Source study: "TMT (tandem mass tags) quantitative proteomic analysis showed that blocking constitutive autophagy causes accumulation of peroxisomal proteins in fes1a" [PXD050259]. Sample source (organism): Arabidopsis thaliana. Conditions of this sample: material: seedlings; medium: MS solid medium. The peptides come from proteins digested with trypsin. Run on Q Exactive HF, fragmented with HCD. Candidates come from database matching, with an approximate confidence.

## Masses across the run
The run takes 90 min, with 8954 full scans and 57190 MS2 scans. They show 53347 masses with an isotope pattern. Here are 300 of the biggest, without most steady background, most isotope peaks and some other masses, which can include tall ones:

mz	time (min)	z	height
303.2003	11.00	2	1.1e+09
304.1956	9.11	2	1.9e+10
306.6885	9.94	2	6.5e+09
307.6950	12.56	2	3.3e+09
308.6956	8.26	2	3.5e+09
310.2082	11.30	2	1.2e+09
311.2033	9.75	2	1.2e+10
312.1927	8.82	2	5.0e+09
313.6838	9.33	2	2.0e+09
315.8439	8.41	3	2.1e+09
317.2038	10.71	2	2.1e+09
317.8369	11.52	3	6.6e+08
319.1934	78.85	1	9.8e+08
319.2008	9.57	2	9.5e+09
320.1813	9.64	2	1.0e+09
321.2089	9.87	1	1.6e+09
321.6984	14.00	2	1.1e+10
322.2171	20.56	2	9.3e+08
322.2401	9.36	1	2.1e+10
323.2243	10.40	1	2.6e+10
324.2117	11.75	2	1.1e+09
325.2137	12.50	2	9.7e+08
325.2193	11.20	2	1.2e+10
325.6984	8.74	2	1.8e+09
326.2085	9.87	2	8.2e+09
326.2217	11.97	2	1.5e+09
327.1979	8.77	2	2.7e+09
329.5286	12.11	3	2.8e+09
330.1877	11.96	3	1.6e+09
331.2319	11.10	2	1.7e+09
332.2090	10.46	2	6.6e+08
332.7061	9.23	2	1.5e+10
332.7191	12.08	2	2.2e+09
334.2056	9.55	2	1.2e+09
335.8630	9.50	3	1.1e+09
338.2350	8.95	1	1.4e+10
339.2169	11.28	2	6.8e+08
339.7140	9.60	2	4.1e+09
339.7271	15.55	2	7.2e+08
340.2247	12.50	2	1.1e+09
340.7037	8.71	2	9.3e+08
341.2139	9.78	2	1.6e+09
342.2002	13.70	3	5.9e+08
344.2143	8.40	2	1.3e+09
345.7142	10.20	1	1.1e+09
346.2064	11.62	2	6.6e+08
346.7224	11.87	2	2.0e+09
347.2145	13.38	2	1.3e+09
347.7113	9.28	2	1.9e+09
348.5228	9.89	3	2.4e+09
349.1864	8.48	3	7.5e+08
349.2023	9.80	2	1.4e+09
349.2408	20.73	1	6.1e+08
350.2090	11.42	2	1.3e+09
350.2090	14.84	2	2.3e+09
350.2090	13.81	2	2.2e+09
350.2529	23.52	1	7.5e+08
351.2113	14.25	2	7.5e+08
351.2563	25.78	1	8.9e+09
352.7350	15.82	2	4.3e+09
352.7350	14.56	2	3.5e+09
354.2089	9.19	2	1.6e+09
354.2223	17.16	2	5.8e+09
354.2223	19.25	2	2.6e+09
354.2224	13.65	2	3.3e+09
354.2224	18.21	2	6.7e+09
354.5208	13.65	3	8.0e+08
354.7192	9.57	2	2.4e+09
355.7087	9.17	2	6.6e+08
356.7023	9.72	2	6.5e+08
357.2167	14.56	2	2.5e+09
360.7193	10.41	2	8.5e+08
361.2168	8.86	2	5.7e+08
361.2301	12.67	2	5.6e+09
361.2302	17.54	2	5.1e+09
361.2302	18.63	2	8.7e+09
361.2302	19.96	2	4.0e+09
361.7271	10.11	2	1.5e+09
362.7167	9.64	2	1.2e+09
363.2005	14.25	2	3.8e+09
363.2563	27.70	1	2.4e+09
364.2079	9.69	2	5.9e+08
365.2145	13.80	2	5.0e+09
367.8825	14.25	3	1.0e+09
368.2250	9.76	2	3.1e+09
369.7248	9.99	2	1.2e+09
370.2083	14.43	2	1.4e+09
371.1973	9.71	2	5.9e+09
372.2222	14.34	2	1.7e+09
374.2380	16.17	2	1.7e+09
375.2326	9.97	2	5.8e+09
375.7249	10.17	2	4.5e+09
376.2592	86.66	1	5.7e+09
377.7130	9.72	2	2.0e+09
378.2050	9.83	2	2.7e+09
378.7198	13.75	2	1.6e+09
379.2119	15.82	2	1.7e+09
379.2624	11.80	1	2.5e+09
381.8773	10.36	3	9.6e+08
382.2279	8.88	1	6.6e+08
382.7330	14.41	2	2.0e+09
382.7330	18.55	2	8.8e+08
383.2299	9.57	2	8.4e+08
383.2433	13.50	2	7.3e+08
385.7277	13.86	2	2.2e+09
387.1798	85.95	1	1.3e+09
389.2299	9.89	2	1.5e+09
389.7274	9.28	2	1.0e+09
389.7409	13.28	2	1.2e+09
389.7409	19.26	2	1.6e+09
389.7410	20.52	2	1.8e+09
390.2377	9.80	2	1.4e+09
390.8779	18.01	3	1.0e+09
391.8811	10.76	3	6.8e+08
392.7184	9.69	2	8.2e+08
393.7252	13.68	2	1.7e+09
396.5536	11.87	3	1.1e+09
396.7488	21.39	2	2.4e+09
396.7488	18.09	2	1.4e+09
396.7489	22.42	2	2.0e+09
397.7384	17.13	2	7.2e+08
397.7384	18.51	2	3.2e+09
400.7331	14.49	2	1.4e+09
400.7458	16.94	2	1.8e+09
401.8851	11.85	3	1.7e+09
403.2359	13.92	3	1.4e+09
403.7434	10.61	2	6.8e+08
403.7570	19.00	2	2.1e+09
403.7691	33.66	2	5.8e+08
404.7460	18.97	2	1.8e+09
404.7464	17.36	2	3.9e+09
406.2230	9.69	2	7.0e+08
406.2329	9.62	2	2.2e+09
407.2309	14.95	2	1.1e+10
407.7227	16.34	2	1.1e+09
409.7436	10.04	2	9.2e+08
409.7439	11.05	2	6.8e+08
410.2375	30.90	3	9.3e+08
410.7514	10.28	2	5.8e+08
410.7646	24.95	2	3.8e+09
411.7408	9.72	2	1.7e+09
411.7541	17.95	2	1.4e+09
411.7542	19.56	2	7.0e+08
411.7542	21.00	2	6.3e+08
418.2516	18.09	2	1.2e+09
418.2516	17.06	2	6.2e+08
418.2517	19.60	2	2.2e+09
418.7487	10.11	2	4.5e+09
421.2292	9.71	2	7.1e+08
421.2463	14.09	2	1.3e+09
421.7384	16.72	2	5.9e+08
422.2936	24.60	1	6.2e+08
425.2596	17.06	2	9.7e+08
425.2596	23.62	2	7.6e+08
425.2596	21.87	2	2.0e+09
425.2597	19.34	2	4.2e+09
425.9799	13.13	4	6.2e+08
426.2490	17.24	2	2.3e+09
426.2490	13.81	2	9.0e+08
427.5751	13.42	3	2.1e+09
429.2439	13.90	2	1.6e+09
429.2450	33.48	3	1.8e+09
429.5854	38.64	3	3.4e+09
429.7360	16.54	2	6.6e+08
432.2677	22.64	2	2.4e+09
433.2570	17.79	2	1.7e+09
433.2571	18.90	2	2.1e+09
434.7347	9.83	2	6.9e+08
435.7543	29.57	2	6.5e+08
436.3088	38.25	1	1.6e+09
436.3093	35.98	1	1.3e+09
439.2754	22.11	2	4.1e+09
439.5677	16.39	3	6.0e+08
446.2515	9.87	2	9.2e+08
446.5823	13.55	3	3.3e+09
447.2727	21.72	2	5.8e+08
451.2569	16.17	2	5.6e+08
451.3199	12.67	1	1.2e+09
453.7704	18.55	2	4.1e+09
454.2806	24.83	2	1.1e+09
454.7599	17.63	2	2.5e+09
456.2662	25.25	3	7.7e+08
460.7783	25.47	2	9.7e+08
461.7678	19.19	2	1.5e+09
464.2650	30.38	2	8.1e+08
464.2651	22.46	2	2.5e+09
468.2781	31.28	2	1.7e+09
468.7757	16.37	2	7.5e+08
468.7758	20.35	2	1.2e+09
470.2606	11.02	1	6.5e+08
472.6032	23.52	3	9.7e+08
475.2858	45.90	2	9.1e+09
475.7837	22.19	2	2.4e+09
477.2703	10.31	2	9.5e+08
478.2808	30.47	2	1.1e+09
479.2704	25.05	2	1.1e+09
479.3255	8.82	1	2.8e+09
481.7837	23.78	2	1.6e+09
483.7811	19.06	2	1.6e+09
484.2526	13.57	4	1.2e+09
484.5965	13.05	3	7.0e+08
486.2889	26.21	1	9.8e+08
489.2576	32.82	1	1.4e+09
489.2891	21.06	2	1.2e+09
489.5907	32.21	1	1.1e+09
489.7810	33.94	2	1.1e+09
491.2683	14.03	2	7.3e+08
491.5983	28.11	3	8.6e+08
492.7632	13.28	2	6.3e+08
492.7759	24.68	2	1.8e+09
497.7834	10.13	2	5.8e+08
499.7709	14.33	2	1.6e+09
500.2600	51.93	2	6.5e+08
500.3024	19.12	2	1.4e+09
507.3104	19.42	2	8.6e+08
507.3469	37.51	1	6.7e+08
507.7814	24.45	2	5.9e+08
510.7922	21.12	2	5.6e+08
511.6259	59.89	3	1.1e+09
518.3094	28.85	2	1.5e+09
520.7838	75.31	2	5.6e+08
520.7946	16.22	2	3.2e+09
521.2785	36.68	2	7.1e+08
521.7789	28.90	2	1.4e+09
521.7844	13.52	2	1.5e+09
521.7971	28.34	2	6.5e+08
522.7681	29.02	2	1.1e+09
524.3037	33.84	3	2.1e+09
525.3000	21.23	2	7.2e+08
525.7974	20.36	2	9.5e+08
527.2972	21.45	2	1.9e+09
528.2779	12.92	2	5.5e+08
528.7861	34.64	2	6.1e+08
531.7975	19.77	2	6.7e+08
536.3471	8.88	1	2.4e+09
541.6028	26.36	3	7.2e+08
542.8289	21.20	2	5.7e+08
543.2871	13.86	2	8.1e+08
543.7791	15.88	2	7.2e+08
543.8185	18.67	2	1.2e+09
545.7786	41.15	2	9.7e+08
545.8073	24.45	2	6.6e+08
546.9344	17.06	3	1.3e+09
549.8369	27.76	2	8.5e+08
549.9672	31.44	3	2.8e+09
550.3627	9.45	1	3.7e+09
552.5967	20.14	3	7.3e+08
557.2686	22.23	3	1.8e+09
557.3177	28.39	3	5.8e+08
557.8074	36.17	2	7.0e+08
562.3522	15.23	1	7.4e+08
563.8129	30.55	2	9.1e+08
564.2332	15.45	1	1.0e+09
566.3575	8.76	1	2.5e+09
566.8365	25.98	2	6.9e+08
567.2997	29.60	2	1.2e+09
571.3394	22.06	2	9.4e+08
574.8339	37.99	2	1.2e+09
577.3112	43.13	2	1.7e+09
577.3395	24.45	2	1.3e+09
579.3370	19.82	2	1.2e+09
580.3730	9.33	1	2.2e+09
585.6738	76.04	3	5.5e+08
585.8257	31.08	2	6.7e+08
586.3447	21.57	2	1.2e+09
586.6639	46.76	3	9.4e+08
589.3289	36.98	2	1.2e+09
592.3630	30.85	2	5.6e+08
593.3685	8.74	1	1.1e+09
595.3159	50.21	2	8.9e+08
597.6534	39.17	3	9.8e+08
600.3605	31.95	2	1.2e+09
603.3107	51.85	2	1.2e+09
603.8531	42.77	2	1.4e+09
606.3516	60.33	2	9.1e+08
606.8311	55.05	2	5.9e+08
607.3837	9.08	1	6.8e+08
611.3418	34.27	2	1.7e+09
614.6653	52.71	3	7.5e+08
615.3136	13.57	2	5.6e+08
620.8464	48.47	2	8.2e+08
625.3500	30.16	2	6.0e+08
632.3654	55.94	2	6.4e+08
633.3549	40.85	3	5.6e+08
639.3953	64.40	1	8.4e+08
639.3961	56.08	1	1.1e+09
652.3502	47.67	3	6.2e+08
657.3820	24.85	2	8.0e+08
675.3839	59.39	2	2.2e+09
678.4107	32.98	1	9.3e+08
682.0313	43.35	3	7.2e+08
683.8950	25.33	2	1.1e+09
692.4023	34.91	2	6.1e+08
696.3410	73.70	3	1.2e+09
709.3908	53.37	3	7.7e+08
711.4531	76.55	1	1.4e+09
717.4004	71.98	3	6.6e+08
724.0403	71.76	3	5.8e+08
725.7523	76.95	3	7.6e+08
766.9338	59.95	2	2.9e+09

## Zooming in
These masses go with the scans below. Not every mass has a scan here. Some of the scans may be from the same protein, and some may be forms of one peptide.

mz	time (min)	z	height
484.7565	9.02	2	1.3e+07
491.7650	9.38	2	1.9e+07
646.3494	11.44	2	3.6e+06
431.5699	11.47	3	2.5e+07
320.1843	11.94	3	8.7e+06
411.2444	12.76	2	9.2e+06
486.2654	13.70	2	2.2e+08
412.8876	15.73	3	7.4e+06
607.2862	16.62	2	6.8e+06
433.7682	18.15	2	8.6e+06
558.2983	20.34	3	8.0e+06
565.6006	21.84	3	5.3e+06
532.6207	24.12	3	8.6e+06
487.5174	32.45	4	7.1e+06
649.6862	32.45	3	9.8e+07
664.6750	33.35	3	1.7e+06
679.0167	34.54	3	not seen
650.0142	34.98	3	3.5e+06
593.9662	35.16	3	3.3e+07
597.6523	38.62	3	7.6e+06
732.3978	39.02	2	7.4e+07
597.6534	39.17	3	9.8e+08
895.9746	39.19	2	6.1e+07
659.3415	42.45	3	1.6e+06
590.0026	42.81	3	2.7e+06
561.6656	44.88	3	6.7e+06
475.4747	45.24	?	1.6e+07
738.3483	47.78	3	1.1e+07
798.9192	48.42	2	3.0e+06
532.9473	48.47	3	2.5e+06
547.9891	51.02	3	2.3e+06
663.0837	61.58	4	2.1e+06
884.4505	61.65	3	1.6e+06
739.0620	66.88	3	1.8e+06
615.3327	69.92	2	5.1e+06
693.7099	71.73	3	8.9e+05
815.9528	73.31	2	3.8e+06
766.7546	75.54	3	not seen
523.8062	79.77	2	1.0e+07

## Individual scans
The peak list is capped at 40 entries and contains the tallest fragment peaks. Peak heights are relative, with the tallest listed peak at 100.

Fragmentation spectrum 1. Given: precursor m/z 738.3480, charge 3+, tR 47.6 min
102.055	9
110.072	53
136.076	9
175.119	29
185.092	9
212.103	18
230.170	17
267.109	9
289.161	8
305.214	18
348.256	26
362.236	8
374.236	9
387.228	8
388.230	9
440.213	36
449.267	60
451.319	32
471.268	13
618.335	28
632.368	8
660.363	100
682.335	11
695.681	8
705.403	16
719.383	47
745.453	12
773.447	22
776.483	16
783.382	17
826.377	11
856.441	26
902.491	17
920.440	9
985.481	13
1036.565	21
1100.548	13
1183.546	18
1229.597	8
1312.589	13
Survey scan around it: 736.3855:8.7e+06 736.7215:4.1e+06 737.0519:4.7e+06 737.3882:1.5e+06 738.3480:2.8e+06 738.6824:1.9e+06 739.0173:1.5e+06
What each peak is: immonium E at 102.055; immonium H at 110.072; y1 at 175.119; internal SP at 185.092; internal PN at 212.103; internal EH at 267.109; y2 at 289.161; whole tag at 305.214; b1 at 362.236; y3 at 388.230; b2 at 449.267; y4-CH4SO at 471.268; y5-CH4SO at 618.335; a4 at 632.368; b4 at 660.363; y5 at 682.335; y6-CH4SO at 719.383; a5 at 745.453; b5 at 773.447; y6 at 783.382; y7-CH4SO at 856.441; b6 at 902.491; y7 at 920.440; y8-CH4SO at 985.481; b8-CH4SO at 1100.548; b9-CH4SO at 1229.597
Suggested sequence: [TMTpro]-GSPNIEM[Oxidation]DEHTFM[Oxidation]VNR
Confidence in the match: firm, 99%

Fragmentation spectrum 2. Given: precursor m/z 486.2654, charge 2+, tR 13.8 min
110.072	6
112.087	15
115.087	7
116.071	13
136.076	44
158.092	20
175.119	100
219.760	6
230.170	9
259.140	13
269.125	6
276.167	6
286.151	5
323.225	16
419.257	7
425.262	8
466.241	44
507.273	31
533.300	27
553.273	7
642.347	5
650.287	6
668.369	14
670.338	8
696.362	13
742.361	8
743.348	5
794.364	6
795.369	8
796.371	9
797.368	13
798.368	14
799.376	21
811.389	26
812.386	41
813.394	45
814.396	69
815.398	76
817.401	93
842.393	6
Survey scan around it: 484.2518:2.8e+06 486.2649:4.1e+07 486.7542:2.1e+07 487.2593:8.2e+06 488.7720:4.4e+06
What each peak is: immonium R-NH3 at 112.087; immonium Y at 136.076; y1-NH3 at 158.092; y1 at 175.119; y2-NH3 at 259.140; y2 at 276.167; b2 at 419.257; b4 at 533.300; y5 at 553.273; a5 at 668.369; b5 at 696.362
Suggested sequence: [TMTpro]-GGGGYTR
Confidence in the match: good, 95%

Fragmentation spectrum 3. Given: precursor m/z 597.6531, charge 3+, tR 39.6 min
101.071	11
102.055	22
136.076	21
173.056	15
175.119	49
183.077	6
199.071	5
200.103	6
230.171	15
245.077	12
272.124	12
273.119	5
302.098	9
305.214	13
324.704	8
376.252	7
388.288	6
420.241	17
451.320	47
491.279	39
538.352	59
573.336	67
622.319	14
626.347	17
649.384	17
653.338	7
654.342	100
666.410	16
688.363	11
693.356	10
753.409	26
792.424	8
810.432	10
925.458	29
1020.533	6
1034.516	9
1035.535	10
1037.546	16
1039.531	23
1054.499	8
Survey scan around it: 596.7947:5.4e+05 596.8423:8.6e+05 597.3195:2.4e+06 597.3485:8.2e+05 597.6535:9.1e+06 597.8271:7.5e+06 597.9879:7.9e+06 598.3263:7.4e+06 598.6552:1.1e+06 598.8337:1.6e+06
What each peak is: immonium Q at 101.071; immonium E at 102.055; immonium Y at 136.076; internal GD at 173.056; internal AQ at 200.103; internal DE at 245.077; internal VGD at 272.124; internal GDE at 302.098; whole tag at 305.214; y3-H2O^2 at 324.704; b1 at 420.241; y1 at 451.320; b2 at 491.279; y2 at 538.352; a3 at 626.347; y3-NH3 at 649.384; b3 at 654.342; y3 at 666.410; b4 at 753.409; b5-H2O at 792.424; b5 at 810.432; b6 at 925.458; y7-H2O at 1020.533; b7 at 1054.499
Suggested sequence: [TMTpro]-DAYVGDEAQSK[TMTpro]
Confidence in the match: firm, 99%

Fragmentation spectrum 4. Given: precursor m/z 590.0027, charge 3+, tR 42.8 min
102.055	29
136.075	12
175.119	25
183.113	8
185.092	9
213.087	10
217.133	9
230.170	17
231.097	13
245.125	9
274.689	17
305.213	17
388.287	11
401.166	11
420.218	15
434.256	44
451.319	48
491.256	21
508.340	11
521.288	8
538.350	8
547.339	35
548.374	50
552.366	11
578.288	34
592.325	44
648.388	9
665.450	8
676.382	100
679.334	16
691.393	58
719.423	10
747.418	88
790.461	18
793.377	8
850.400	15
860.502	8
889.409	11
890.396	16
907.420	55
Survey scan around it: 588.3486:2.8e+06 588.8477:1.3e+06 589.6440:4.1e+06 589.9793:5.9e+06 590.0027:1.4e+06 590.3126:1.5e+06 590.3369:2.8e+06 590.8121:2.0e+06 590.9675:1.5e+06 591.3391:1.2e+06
What each peak is: immonium E at 102.055; y2^2 at 274.689; whole tag at 305.213; y1 at 451.319; b2 at 521.288; y2 at 548.374; b3 at 592.325; b4 at 691.393; b5 at 790.461
Suggested sequence: [TMTpro]-SEAVVTEEAPK[TMTpro]
Confidence in the match: firm, 98%
Likely also present: [TMTpro]-EIEAIGGNTSASASR, charge 3, m/z 589.65; its peaks: y1 at 175.119; y4 at 420.218; y5 at 491.256; b2 at 547.339; y6 at 578.288; b3 at 676.382; y7 at 679.334; b4 at 747.418; y8 at 793.377; y9 at 850.400; b5 at 860.502; y10 at 907.420

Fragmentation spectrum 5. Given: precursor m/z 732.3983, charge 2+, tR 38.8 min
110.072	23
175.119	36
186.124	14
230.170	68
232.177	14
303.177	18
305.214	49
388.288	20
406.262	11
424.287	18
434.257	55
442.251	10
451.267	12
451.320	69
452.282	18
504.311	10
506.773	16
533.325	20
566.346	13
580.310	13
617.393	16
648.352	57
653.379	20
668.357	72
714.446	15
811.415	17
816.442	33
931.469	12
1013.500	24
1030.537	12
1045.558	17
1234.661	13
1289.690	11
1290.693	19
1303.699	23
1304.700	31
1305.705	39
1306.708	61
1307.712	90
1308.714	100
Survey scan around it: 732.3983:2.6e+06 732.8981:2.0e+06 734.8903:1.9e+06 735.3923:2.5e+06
What each peak is: whole tag at 305.214; a1 at 406.262; b1 at 434.257; y1 at 451.320; b2 at 533.325; y2 at 566.346; b3 at 648.352; y3 at 653.379; b4 at 811.415; y4 at 816.442; y5 at 931.469; y6 at 1030.537
Suggested sequence: [TMTpro]-EVDYSDK[TMTpro]
Confidence in the match: firm, 99%

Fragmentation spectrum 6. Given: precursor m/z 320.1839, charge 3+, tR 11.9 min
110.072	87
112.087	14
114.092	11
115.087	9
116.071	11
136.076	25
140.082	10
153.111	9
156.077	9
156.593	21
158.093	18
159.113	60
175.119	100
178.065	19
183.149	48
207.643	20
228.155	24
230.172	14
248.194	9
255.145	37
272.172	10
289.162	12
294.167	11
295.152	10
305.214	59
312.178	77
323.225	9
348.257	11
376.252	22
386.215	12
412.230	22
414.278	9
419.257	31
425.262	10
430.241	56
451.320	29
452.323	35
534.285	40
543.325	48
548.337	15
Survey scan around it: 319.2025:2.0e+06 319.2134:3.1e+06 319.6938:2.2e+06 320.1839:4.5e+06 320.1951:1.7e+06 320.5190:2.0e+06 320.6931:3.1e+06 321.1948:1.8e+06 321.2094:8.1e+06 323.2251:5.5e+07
What each peak is: no ion series assigned
Suggested sequence: none found

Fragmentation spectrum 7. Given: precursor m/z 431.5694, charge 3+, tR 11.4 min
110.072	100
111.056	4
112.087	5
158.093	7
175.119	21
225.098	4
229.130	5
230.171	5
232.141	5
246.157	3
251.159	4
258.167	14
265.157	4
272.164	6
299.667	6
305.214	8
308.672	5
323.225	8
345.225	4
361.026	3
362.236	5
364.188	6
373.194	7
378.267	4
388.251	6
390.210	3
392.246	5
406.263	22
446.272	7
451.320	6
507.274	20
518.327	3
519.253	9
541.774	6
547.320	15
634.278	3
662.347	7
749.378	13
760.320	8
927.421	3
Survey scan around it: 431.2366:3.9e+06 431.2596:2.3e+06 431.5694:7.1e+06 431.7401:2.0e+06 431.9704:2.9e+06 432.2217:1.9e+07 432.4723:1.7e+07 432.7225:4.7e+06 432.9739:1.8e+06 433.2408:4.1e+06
What each peak is: immonium H at 110.072; immonium R-NH3 at 112.087; y1-NH3 at 158.093; y1 at 175.119; internal HS at 225.098; y2-NH3 at 229.130; y2 at 246.157; y5-H2O^2 at 265.157; b2^2 at 272.164; whole tag at 305.214; y3 at 345.225; b4-H2O^2 at 364.188; b4^2 at 373.194; a1 at 378.267; b1 at 406.263; y4 at 446.272; y5 at 547.320; y6 at 662.347; y7 at 749.378
Suggested sequence: [TMTpro]-THSDTTVAR selected as M+1
Confidence in the match: firm, 99%

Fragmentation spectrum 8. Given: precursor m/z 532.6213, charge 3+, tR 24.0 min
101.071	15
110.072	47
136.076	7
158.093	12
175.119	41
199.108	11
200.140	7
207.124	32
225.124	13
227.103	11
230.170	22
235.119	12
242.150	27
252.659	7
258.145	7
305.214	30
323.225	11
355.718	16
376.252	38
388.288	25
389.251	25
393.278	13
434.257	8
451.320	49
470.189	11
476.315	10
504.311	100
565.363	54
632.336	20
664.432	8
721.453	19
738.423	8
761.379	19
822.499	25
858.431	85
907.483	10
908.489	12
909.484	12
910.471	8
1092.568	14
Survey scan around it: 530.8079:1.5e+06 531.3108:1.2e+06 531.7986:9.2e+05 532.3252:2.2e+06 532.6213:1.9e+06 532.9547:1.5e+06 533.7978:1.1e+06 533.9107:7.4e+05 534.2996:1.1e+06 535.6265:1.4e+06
What each peak is: immonium Q at 101.071; immonium H at 110.072; y1-NH3 at 158.093; y1 at 175.119; internal PE-CO at 199.108; internal PH-CO at 207.124; internal PE at 227.103; internal PH at 235.119; whole tag at 305.214; b1 at 376.252; y3 at 389.251; internal PEQD at 470.189; a2 at 476.315; b2 at 504.311; y5 at 632.336; b4 at 738.423; y6 at 761.379; y7 at 858.431; b7 at 1092.568
Suggested sequence: [TMTpro]-AQPHPEQDLTR
Confidence in the match: firm, 99%

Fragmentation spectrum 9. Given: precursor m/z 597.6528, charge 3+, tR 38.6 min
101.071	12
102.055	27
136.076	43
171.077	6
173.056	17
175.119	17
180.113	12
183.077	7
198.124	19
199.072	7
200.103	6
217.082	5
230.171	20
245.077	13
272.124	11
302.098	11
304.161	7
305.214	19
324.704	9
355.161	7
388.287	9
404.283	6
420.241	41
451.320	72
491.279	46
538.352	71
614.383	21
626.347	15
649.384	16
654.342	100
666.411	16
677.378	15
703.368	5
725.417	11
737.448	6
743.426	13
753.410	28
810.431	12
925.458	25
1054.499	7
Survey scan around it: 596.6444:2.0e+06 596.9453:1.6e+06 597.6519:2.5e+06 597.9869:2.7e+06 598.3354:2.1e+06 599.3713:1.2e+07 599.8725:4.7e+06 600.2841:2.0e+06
Same precursor as scan 3. Recurring here: that scan's b3, b4, b5, b6, b7, y1, y2 and y3.
What each peak is: immonium Q at 101.071; immonium E at 102.055; immonium Y at 136.076; internal GD at 173.056; internal AQ at 200.103; internal DE-CO at 217.082; internal DE at 245.077; internal VGD at 272.124; internal GDE at 302.098; whole tag at 305.214; y3-H2O^2 at 324.704; b1 at 420.241; y1 at 451.320; b2 at 491.279; y2 at 538.352; a3 at 626.347; y3-NH3 at 649.384; b3 at 654.342; y3 at 666.411; a4 at 725.417; y4 at 737.448; b4 at 753.410; b5 at 810.431; b6 at 925.458; b7 at 1054.499
Suggested sequence: [TMTpro]-DAYVGDEAQSK[TMTpro]
Confidence in the match: firm, 99%

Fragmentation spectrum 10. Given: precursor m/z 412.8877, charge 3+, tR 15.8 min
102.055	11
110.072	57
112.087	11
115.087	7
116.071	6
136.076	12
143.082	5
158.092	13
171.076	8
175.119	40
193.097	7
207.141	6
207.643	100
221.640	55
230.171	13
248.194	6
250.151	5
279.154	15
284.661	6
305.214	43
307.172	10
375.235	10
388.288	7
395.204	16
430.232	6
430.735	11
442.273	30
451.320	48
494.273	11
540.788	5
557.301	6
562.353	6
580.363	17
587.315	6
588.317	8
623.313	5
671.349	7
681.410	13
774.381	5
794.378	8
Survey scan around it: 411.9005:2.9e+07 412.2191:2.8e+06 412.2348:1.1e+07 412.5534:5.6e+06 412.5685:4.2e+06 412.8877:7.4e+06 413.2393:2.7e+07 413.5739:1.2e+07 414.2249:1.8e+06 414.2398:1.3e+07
What each peak is: immonium E at 102.055; immonium H at 110.072; immonium R-NH3 at 112.087; immonium Y at 136.076; y1-NH3 at 158.092; y1 at 175.119; b1^2 at 221.640; b2^2 at 250.151; whole tag at 305.214; b3^2 at 307.172; y3 at 395.204; b1 at 442.273; y4 at 494.273; y5 at 623.313; y7 at 794.378
Suggested sequence: [TMTpro]-HGNEVGYR selected as M+1
Confidence in the match: firm, 99%

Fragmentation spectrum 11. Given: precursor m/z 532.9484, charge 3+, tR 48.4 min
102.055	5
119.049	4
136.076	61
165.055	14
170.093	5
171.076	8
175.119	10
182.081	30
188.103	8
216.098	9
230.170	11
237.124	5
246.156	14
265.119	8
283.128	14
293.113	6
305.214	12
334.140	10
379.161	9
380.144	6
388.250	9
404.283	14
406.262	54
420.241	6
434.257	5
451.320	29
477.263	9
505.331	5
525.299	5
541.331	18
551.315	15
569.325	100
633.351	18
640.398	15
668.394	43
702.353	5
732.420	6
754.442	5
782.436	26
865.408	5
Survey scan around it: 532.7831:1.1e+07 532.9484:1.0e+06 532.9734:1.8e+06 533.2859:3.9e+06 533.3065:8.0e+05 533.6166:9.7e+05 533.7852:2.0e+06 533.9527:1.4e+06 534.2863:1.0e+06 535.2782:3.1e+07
What each peak is: immonium Y at 136.076; y1 at 175.119; y2 at 246.156; whole tag at 305.214; b1 at 420.241; b2 at 477.263; b4 at 633.351; y6 at 702.353; b5 at 732.420; y7 at 865.408
Suggested sequence: [TMTpro]-DGVGVYNNLDAR
Confidence in the match: firm, 99%

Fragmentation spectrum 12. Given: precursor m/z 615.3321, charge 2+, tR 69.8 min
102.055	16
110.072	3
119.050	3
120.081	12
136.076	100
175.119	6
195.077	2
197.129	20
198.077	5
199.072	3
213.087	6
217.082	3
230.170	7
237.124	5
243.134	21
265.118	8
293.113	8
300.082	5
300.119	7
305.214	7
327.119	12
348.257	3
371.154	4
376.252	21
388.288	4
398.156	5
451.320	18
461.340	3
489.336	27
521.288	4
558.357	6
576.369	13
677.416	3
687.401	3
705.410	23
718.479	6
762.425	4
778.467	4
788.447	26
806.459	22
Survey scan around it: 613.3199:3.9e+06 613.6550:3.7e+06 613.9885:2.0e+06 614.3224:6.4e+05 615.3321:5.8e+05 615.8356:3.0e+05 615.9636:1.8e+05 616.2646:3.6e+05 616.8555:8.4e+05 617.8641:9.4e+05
What each peak is: immonium E at 102.055; immonium Y at 136.076; internal SE-H2O at 199.072; internal SE at 217.082; internal TY-CO at 237.124; y2-H2O at 243.134; internal TY at 265.118; internal YE at 293.113; whole tag at 305.214; a1 at 348.257; b1 at 376.252; a2 at 461.340; b2 at 489.336; b3-H2O at 558.357; b3 at 576.369; a4 at 677.416; b4-H2O at 687.401; b4 at 705.410; a5 at 778.467; b5-H2O at 788.447; b5 at 806.459
Suggested sequence: [TMTpro]-AISETYEI
Confidence in the match: fair, 70%
Other candidates: another sequence or form [speculative, 30%]

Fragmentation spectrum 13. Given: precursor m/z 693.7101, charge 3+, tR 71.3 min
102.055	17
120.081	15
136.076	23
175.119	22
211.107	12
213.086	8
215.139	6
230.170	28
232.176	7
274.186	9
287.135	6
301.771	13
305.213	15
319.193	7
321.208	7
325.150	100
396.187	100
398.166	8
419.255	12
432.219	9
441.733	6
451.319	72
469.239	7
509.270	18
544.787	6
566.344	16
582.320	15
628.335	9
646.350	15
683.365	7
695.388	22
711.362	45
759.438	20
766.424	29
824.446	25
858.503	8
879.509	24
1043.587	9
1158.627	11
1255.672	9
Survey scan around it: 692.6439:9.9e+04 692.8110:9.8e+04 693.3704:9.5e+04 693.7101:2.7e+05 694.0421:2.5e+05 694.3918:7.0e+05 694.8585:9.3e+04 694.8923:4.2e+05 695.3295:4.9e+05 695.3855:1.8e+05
What each peak is: immonium E at 102.055; immonium Y at 136.076; y1 at 175.119; y2-NH3 at 287.135; whole tag at 305.213; internal PDGQ at 398.166; b1 at 419.255; y4 at 432.219; b2 at 582.320; y12^2 at 628.335; y6 at 646.350; a3 at 683.365; b3 at 711.362; y7 at 759.438; b4 at 824.446; y8 at 858.503; y10 at 1043.587; y12 at 1255.672
Suggested sequence: [TMTpro]-NYELPDGQVITIGAER
Confidence in the match: good, 90%

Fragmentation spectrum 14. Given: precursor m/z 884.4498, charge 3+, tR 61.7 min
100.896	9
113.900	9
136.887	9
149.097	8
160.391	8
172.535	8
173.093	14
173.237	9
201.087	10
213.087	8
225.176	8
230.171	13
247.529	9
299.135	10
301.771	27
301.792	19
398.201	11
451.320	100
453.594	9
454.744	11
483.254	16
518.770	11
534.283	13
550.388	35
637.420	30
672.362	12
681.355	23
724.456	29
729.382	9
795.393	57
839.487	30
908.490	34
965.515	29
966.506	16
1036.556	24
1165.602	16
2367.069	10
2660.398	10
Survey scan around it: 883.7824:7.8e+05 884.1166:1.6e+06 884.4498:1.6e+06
What each peak is: internal TA at 173.093; internal AE at 201.087; y1 at 451.320; b2 at 534.283; y2 at 550.388; y3 at 637.420; b3 at 681.355; y4 at 724.456; b4 at 795.393; y5 at 839.487; b5 at 908.490; b6 at 965.515; b7 at 1036.556; b8 at 1165.602
Suggested sequence: [TMTpro]-DNFNLGAESQTAEEDSSVK[TMTpro] selected as M+2
Confidence in the match: firm, 98%

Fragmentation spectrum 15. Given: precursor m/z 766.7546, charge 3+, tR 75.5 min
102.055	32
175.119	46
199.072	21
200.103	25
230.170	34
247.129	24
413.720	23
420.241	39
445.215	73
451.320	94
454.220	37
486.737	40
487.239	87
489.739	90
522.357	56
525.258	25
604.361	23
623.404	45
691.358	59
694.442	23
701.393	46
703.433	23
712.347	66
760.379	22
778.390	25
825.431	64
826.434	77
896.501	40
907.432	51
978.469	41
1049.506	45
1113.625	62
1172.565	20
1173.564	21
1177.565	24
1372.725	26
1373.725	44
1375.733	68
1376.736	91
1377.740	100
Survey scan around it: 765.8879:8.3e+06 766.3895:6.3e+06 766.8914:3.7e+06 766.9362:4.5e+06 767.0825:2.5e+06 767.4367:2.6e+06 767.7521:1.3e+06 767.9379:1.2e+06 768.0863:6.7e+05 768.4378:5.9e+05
What each peak is: no ion series assigned
Suggested sequence: unidentified

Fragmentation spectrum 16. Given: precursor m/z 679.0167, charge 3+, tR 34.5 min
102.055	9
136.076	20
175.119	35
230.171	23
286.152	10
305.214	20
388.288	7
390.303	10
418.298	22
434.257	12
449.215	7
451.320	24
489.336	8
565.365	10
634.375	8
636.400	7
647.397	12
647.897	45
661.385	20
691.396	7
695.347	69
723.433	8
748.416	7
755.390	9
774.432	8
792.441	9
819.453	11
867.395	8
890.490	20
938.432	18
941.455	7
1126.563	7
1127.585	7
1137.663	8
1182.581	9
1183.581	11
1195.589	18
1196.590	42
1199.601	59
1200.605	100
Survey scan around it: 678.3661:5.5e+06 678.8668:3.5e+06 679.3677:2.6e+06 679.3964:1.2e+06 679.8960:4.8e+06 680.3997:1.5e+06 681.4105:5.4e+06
What each peak is: immonium E at 102.055; whole tag at 305.214; b1 at 434.257; y1 at 451.320; y2 at 565.365; b3 at 634.375; y3 at 636.400; b4 at 691.396; y4 at 723.433; b5-H2O at 774.432; b5 at 792.441
Suggested sequence: [TMTpro]-ELSGTM[Oxidation]ENESANK[TMTpro] selected as M+1
Confidence in the match: good, 90%

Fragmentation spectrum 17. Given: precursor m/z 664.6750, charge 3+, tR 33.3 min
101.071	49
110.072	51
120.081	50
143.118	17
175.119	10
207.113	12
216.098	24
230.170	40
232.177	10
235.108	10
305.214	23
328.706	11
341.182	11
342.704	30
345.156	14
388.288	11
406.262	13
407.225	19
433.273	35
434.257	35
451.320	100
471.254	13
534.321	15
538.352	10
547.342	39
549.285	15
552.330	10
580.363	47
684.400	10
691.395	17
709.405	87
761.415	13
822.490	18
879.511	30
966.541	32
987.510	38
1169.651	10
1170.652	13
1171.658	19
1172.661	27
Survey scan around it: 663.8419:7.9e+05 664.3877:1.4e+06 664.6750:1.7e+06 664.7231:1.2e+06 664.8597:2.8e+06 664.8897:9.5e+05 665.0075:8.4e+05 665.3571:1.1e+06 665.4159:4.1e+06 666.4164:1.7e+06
What each peak is: immonium Q at 101.071; immonium H at 110.072; y1 at 175.119; whole tag at 305.214; b3^2 at 342.704; a1 at 406.262; b4^2 at 407.225; b1 at 434.257; b5^2 at 471.254; b2 at 547.342; b3 at 684.400; y7-CH4SO at 761.415; y9-CH4SO at 987.510
Suggested sequence: [TMTpro]-EIHEQPESLTTTM[Oxidation]R
Confidence in the match: good, 90%

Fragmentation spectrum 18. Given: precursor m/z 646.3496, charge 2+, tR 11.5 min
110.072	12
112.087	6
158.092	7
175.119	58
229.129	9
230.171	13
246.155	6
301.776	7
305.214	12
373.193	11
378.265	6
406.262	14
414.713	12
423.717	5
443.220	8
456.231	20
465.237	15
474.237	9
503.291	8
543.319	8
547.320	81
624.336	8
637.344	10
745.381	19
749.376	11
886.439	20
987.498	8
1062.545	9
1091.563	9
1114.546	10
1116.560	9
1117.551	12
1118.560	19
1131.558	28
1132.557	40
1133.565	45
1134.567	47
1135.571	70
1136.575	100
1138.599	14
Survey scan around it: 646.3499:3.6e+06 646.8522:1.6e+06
What each peak is: immonium H at 110.072; immonium R-NH3 at 112.087; y1-NH3 at 158.092; y1 at 175.119; y2-NH3 at 229.129; y2 at 246.155; whole tag at 305.214; b4^2 at 373.193; a1 at 378.265; b1 at 406.262; b5-H2O^2 at 414.713; b5^2 at 423.717; b6-H2O^2 at 465.237; b6^2 at 474.237; b2 at 543.319; y5 at 547.320; prec-H2O^2 at 637.344; b4 at 745.381; y7 at 749.376; y8 at 886.439
Suggested sequence: [TMTpro]-THSDTTVAR
Confidence in the match: firm, 99%

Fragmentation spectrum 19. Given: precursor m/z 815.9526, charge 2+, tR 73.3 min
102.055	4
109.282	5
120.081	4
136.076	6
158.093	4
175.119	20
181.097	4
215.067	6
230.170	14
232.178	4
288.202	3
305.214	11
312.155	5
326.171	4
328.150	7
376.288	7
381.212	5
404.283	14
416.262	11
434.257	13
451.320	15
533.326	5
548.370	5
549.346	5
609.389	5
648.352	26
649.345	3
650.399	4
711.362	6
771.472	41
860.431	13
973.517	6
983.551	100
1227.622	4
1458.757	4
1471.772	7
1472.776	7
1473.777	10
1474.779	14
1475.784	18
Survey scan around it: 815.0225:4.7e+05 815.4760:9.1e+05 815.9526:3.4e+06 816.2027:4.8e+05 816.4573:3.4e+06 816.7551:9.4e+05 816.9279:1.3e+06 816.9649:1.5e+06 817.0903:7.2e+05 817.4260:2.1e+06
What each peak is: immonium E at 102.055; y1-NH3 at 158.093; y1 at 175.119; y2 at 288.202; whole tag at 305.214; internal PDL at 326.171; a1 at 376.288; b1 at 404.283; y3 at 416.262; b2 at 533.326; b3 at 648.352; y6 at 771.472; b5 at 860.431; b6 at 973.517; y8 at 983.551; y10 at 1227.622
Suggested sequence: [TMTpro]-VEDPDLLEQIR
Confidence in the match: firm, 99%

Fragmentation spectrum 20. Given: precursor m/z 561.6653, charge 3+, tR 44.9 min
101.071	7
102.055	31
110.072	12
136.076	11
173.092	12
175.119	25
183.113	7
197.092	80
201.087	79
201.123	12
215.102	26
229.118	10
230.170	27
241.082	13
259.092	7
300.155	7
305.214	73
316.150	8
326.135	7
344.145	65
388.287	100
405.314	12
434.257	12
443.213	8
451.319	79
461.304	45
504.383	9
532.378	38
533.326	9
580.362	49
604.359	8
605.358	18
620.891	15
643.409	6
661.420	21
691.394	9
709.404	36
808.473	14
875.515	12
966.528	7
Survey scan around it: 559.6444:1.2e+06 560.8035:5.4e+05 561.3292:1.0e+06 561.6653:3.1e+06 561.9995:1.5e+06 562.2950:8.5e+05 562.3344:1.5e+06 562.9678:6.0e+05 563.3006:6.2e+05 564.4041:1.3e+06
What each peak is: immonium E at 102.055; internal AE-CO at 173.092; b2-H2O at 197.092; internal AE at 201.087; internal EV-CO at 201.123; b2 at 215.102; internal EV at 229.118; internal EE-H2O at 241.082; internal EE at 259.092; internal AEV at 300.155; whole tag at 305.214; a3 at 316.150; b3-H2O at 326.135; b3 at 344.145; b4 at 443.213; y1 at 451.319; internal VK[TMTpro]-CO at 504.383; internal VK[TMTpro] at 532.378; y2 at 580.362; y5^2 at 620.891; y6-H2O^2 at 661.420; y3-H2O at 691.394; y3 at 709.404; y4 at 808.473; b5 at 875.515
Suggested sequence: [Acetyl]-TAEVK[TMTpro]VEEK[TMTpro]
Confidence in the match: firm, 99%

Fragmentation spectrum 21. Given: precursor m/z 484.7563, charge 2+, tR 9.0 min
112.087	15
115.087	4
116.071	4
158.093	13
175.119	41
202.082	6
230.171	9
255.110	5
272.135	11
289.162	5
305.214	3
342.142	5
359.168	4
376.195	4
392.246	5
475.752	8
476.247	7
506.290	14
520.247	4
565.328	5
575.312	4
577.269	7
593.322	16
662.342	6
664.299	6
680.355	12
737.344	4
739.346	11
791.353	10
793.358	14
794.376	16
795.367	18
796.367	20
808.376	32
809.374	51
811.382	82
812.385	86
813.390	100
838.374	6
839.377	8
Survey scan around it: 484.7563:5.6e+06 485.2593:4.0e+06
What each peak is: immonium R-NH3 at 112.087; y1-NH3 at 158.093; y1 at 175.119; internal GGS at 202.082; y2-NH3 at 272.135; y2 at 289.162; whole tag at 305.214; y3-NH3 at 359.168; y3 at 376.195; b1 at 392.246; prec-H2O^2 at 475.752; prec-NH3^2 at 476.247; b3 at 506.290; y5 at 520.247; a4 at 565.328; b4-H2O at 575.312; y6 at 577.269; b4 at 593.322; b5-H2O at 662.342; b5 at 680.355
Suggested sequence: [TMTpro]-SGGSSNR
Confidence in the match: firm, 99%

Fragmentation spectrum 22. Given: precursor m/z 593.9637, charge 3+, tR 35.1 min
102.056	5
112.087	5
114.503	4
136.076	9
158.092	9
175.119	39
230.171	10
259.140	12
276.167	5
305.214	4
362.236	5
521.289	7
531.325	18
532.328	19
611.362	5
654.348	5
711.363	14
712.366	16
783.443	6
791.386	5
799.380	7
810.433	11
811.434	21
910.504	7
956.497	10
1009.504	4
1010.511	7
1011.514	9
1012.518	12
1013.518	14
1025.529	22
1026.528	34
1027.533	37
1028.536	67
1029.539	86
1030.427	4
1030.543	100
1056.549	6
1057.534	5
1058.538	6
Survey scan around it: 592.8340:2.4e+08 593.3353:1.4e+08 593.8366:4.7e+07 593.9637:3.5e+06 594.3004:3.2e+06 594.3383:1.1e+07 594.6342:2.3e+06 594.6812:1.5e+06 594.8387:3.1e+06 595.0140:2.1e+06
What each peak is: immonium E at 102.056; immonium R-NH3 at 112.087; immonium Y at 136.076; y1-NH3 at 158.092; y1 at 175.119; whole tag at 305.214; b2 at 521.289; y5 at 611.362; b4 at 799.380
Suggested sequence: [TMTpro]-SEYDESGPSIVHR
Confidence in the match: good, 90%

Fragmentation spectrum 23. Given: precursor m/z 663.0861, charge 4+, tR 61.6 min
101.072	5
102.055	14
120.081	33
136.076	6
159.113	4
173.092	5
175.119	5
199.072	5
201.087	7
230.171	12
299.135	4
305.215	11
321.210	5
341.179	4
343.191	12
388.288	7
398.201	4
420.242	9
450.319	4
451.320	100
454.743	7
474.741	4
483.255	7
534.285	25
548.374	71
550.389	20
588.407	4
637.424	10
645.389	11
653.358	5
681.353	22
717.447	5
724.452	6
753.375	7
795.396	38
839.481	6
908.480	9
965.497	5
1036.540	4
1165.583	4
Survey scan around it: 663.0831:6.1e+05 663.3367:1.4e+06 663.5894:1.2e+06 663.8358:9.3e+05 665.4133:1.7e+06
What each peak is: immonium Q at 101.072; immonium E at 102.055; immonium F at 120.081; internal TA at 173.092; internal AE at 201.087; whole tag at 305.215; b1 at 420.242; y1 at 451.320; b2 at 534.285; y2 at 550.389; y3 at 637.424; a3 at 653.358; b3 at 681.353; y4 at 724.452; b4 at 795.396; y5 at 839.481; b5 at 908.480; b6 at 965.497; b7 at 1036.540; b8 at 1165.583
Suggested sequence: [TMTpro]-DNFNLGAESQTAEEDSSVK[TMTpro]
Confidence in the match: firm, 99%

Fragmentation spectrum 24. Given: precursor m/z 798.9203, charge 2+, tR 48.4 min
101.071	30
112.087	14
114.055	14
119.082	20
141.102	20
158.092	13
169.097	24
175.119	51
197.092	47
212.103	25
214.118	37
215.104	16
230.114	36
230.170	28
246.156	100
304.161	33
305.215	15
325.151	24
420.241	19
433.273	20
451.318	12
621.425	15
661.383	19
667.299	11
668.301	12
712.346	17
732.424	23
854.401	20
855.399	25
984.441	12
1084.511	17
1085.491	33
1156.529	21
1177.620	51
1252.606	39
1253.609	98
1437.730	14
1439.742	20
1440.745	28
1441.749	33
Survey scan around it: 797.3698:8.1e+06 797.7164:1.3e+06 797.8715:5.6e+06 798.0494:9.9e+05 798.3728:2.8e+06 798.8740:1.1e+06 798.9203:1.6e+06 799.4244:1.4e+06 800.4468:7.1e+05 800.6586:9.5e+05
Same neutral mass as scan 11, at another charge and at about the same time. The peaks in common include that scan's b1, b5, y1 and y2.
What each peak is: immonium R-NH3 at 112.087; y1-NH3 at 158.092; y1 at 175.119; y2 at 246.156; whole tag at 305.215; b1 at 420.241; b5 at 732.424
Suggested sequence: [TMTpro]-DGVGVYNNLDAR
Confidence in the match: good, 90%

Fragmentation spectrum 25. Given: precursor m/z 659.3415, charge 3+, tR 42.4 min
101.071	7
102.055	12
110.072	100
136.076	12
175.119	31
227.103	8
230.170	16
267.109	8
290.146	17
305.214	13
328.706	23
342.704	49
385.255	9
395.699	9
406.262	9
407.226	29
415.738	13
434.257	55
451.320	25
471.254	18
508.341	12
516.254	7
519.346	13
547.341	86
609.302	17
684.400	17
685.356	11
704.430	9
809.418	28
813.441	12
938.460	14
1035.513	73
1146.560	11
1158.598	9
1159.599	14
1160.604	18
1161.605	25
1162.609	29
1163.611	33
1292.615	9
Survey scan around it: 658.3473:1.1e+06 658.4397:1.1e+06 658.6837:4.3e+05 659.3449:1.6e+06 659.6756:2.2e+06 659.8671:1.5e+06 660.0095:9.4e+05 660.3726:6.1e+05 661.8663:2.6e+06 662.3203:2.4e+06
Against scan 17, the neutral mass is about 16.00 Da lighter. Shared peaks include that scan's b1, b2, b3, b3^2, b4^2, b5^2 and y1.
What each peak is: immonium Q at 101.071; immonium E at 102.055; immonium H at 110.072; y1 at 175.119; internal PE at 227.103; internal HE at 267.109; whole tag at 305.214; b3^2 at 342.704; a1 at 406.262; b4^2 at 407.226; b1 at 434.257; b5^2 at 471.254; a2 at 519.346; b2 at 547.341; y5 at 609.302; b3 at 684.400; y7 at 809.418; b4 at 813.441; y8 at 938.460; y9 at 1035.513; y11 at 1292.615
Suggested sequence: [TMTpro]-EIHEQPESLTTTMR
Confidence in the match: firm, 99%

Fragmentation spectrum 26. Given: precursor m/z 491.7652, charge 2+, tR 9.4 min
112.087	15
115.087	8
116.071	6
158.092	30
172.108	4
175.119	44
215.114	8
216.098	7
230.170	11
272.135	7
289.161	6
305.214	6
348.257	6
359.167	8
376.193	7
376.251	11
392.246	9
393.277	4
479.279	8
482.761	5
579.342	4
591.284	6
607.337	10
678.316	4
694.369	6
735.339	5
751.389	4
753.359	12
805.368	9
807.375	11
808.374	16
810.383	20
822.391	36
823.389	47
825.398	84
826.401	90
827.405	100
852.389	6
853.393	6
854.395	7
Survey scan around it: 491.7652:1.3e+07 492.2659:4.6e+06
What each peak is: immonium R-NH3 at 112.087; y1-NH3 at 158.092; y1 at 175.119; y2-NH3 at 215.114; y3-NH3 at 272.135; y3 at 289.161; whole tag at 305.214; y4-NH3 at 359.167; y4 at 376.193; b1 at 392.246; b2 at 479.279; prec-H2O^2 at 482.761; a3 at 579.342; y6 at 591.284; b3 at 607.337; b4 at 694.369; b5 at 751.389
Suggested sequence: [TMTpro]-SSQSGGR
Confidence in the match: firm, 99%

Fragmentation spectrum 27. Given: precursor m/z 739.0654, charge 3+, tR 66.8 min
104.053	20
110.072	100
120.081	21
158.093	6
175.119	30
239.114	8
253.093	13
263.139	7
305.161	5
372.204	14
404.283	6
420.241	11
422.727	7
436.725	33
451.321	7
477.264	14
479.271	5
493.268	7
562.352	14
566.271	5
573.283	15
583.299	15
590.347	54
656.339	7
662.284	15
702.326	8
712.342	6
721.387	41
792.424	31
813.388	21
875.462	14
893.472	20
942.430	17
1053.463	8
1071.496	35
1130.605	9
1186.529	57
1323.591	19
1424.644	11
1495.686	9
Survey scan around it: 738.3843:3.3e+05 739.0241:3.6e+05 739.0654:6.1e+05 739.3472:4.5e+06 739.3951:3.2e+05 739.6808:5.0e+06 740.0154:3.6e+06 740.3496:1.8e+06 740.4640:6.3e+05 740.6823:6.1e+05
What each peak is: immonium H at 110.072; y1-NH3 at 158.093; y1 at 175.119; b4^2 at 372.204; b1 at 404.283; b5^2 at 436.725; b6^2 at 493.268
Suggested sequence: [TMTpro]-VHSDEIVNANEIETAIR selected as M+1
Confidence in the match: fair, 65%
Other candidates: another sequence or form [speculative, 35%]

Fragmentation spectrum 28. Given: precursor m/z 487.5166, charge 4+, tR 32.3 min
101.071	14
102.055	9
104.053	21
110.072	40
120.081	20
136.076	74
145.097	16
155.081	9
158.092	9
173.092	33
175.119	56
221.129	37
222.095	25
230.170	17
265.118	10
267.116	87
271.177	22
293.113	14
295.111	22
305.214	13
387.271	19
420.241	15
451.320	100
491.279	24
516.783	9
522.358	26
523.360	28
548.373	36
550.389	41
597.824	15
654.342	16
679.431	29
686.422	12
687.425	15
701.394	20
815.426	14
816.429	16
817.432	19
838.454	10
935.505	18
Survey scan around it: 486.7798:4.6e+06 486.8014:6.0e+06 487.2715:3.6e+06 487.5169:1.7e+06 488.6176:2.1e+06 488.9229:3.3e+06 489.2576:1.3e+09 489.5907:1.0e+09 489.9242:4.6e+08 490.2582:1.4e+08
Compared with scan 3, the neutral mass is about 156.10 Da heavier. Recurring here: that scan's b1, b2 and b3.
What each peak is: immonium Q at 101.071; immonium E at 102.055; immonium Y at 136.076; y1-NH3 at 158.092; y1 at 175.119; whole tag at 305.214; b1 at 420.241; b2 at 491.279; y8^2 at 597.824; b3 at 654.342
Suggested sequence: [TMTpro]-DAYVGDEAQSK[TMTpro]R
Confidence in the match: good, 90%

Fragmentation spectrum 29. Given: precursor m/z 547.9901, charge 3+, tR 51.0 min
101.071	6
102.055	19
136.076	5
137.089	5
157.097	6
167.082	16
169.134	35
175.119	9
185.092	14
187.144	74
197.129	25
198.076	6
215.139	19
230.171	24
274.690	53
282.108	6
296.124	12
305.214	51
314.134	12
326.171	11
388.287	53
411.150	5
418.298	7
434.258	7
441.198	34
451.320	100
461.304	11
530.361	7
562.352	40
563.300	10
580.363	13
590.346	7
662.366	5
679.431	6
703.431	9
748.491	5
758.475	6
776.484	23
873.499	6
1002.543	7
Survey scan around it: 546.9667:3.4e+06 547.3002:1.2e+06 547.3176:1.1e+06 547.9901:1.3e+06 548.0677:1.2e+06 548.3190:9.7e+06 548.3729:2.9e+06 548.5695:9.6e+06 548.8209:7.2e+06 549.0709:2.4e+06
What each peak is: immonium E at 102.055; whole tag at 305.214; b1 at 434.258; y1 at 451.320; y2-H2O at 562.352; b2 at 563.300; y2 at 580.363; b3 at 662.366; y3 at 679.431
Suggested sequence: [TMTpro]-EEVTTVVEK[TMTpro]
Confidence in the match: fair, 80%
Other candidates: another sequence or form [speculative, 20%]

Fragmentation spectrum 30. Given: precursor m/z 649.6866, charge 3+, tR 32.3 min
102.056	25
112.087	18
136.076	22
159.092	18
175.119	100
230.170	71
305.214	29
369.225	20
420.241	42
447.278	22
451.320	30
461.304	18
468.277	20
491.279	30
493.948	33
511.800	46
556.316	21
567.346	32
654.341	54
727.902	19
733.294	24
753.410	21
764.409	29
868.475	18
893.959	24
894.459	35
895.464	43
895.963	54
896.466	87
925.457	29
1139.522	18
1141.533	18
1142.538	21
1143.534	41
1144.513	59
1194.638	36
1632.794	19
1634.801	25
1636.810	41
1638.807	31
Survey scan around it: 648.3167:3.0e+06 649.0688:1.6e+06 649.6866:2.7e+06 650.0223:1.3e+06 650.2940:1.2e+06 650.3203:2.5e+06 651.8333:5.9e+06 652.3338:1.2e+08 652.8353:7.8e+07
The same neutral mass as scan 28, at another charge and at about the same time. Shared peaks include that scan's b1, b2, b3 and y1.
What each peak is: immonium E at 102.056; immonium R-NH3 at 112.087; immonium Y at 136.076; y1 at 175.119; whole tag at 305.214; b1 at 420.241; y5^2 at 447.278; b2 at 491.279; y6^2 at 511.800; b3 at 654.341; b4 at 753.410; y11^2 at 764.409; b6 at 925.457; y8 at 1194.638
Suggested sequence: [TMTpro]-DAYVGDEAQSK[TMTpro]R
Confidence in the match: firm, 99%

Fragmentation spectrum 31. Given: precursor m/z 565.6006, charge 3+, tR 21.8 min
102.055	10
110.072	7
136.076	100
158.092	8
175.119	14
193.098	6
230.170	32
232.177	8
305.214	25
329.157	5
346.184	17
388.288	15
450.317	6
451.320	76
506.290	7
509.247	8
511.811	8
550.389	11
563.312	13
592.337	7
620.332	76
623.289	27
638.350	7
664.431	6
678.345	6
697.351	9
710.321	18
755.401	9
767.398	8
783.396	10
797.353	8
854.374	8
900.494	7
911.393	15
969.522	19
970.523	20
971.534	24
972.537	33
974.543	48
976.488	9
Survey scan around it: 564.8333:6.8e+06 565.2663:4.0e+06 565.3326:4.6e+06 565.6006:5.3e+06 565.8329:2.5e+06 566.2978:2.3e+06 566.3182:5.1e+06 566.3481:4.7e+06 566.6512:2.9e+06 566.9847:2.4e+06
What each peak is: immonium Y at 136.076; y1-NH3 at 158.092; y1 at 175.119; whole tag at 305.214; y4-NH3 at 329.157; y4 at 346.184; b3 at 506.290; y5 at 509.247; b4 at 563.312; a5 at 592.337; b5 at 620.332; y7 at 623.289; y8 at 710.321; a6 at 755.401; b6 at 783.396; y9 at 797.353; y10 at 854.374; y11 at 911.393
Suggested sequence: [TMTpro]-SGGGGYGGSSGGYGGGR selected as M+1
Confidence in the match: firm, 99%

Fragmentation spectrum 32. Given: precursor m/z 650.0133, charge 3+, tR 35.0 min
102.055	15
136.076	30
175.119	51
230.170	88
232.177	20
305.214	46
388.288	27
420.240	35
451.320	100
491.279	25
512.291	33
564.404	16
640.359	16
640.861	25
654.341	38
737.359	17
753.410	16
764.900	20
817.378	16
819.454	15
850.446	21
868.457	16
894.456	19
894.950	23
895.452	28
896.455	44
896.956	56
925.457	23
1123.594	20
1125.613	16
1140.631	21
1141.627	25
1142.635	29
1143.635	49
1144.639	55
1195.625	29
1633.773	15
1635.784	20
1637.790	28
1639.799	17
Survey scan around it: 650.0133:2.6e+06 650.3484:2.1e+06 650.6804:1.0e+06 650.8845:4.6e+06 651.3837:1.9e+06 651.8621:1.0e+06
Compared with scan 30, this peptide measures about 0.98 Da heavier. Shared peaks include that scan's b1, b2, b3, b4, b6 and y1. Moved by the same mass, divided by the ion's charge: that scan's y6^2 to 512.291, y8 to 1195.625, y11^2 to 764.900.
What each peak is: immonium E at 102.055; immonium Y at 136.076; y1 at 175.119; whole tag at 305.214; b1 at 420.240; b2 at 491.279; y6^2 at 512.291; b3 at 654.341; b4 at 753.410; y11^2 at 764.900; b6 at 925.457; y8 at 1195.625
Suggested sequence: [TMTpro]-DAYVGDEAQ[Deamidated]SK[TMTpro]R
Confidence in the match: good, 95%

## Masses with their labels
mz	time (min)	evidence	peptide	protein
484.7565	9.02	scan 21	[TMTpro]-SGGSSNR	RH53
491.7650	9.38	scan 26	[TMTpro]-SSQSGGR	RH53
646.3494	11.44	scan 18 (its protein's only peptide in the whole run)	[TMTpro]-THSDTTVAR	RABA5D (rests on one peptide)
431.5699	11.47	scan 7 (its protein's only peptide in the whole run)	[TMTpro]-THSDTTVAR selected as M+1	RABA5D (rests on one peptide)
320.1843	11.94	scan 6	unknown	-
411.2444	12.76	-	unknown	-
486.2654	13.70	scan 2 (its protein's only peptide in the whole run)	[TMTpro]-GGGGYTR	PERK13 (rests on one peptide)
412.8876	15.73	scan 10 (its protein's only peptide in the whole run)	[TMTpro]-HGNEVGYR selected as M+1	CuAOalpha2 (or a close relative) (rests on one peptide)
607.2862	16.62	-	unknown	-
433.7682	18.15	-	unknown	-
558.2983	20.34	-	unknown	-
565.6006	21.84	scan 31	[TMTpro]-SGGGGYGGSSGGYGGGR selected as M+1	RH53
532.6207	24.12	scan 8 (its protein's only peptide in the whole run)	[TMTpro]-AQPHPEQDLTR	UGT71D1 (rests on one peptide)
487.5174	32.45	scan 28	[TMTpro]-DAYVGDEAQSK[TMTpro]R	ACT7 (or a close relative)
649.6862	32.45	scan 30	[TMTpro]-DAYVGDEAQSK[TMTpro]R	ACT7 (or a close relative)
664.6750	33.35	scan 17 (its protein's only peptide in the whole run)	[TMTpro]-EIHEQPESLTTTM[Oxidation]R	GFAT1 (rests on one peptide)
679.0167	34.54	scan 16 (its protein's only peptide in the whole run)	[TMTpro]-ELSGTM[Oxidation]ENESANK[TMTpro] selected as M+1	N-lysine methyltransferase (F4IA48) (rests on one peptide)
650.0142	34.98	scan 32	[TMTpro]-DAYVGDEAQ[Deamidated]SK[TMTpro]R	ACT7 (or a close relative)
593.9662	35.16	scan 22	[TMTpro]-SEYDESGPSIVHR	ACT7
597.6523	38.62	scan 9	[TMTpro]-DAYVGDEAQSK[TMTpro]	ACT7 (or a close relative)
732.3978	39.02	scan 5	[TMTpro]-EVDYSDK[TMTpro]	PCK1
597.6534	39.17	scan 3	[TMTpro]-DAYVGDEAQSK[TMTpro]	ACT7 (or a close relative)
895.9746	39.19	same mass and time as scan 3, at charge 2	[TMTpro]-DAYVGDEAQSK[TMTpro]	ACT7 (or a close relative)
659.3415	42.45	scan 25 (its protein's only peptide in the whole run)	[TMTpro]-EIHEQPESLTTTMR	GFAT1 (rests on one peptide)
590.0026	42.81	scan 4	[TMTpro]-SEAVVTEEAPK[TMTpro]	PATL4
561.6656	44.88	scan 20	[Acetyl]-TAEVK[TMTpro]VEEK[TMTpro]	PATL4
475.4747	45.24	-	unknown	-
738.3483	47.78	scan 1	[TMTpro]-GSPNIEM[Oxidation]DEHTFM[Oxidation]VNR	PCK1
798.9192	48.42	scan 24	[TMTpro]-DGVGVYNNLDAR	RPS3
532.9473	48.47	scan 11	[TMTpro]-DGVGVYNNLDAR	RPS3
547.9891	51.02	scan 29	[TMTpro]-EEVTTVVEK[TMTpro] (uncertain)	PATL4, if the peptide is right
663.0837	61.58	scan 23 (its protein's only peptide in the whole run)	[TMTpro]-DNFNLGAESQTAEEDSSVK[TMTpro]	N-lysine methyltransferase (F4IA48) (rests on one peptide)
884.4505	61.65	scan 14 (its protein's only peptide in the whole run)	[TMTpro]-DNFNLGAESQTAEEDSSVK[TMTpro] selected as M+2	N-lysine methyltransferase (F4IA48) (rests on one peptide)
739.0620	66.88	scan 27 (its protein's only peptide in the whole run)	[TMTpro]-VHSDEIVNANEIETAIR selected as M+1 (uncertain)	UGT71D1, if the peptide is right (rests on one peptide)
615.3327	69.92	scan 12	[TMTpro]-AISETYEI (uncertain)	RPS3, if the peptide is right
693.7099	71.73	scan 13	[TMTpro]-NYELPDGQVITIGAER	ACT7 (or a close relative)
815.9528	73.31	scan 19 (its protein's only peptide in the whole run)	[TMTpro]-VEDPDLLEQIR	ACR12 (rests on one peptide)
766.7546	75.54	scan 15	unknown	-
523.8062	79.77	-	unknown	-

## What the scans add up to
- Scans 1 and 5: 2 peptides of Phosphoenolpyruvate carboxykinase (ATP) 1 (PCK1, Q9T074). These scans cover residues 211-226 and 442-448 of its 671 residues.
- Scans 3, 9, 13, 22, 28, 30 and 32: 4 peptides of Actin-7 (ACT7, P53492). These scans cover residues 53-64, 241-256 and 362-374 of its 377 residues. 3 of the peptides could also come from a close relative.
- Scans 4 and 20: 2 peptides of Patellin-4 (PATL4, Q94C59). These scans cover residues 2-10 and 131-141 of its 540 residues. Scan 29 may belong here too.
- Scans 14, 16 and 23: 2 peptides of N-lysine methyltransferase (At1g78150, F4IA48). These scans cover residues 161-173 and 212-230 of its 303 residues.
- Scans 21, 26 and 31: 3 peptides of DEAD-box ATP-dependent RNA helicase 53, mitochondrial (RH53, Q9LUW5). These scans cover residues 513-536 and 562-568 of its 616 residues.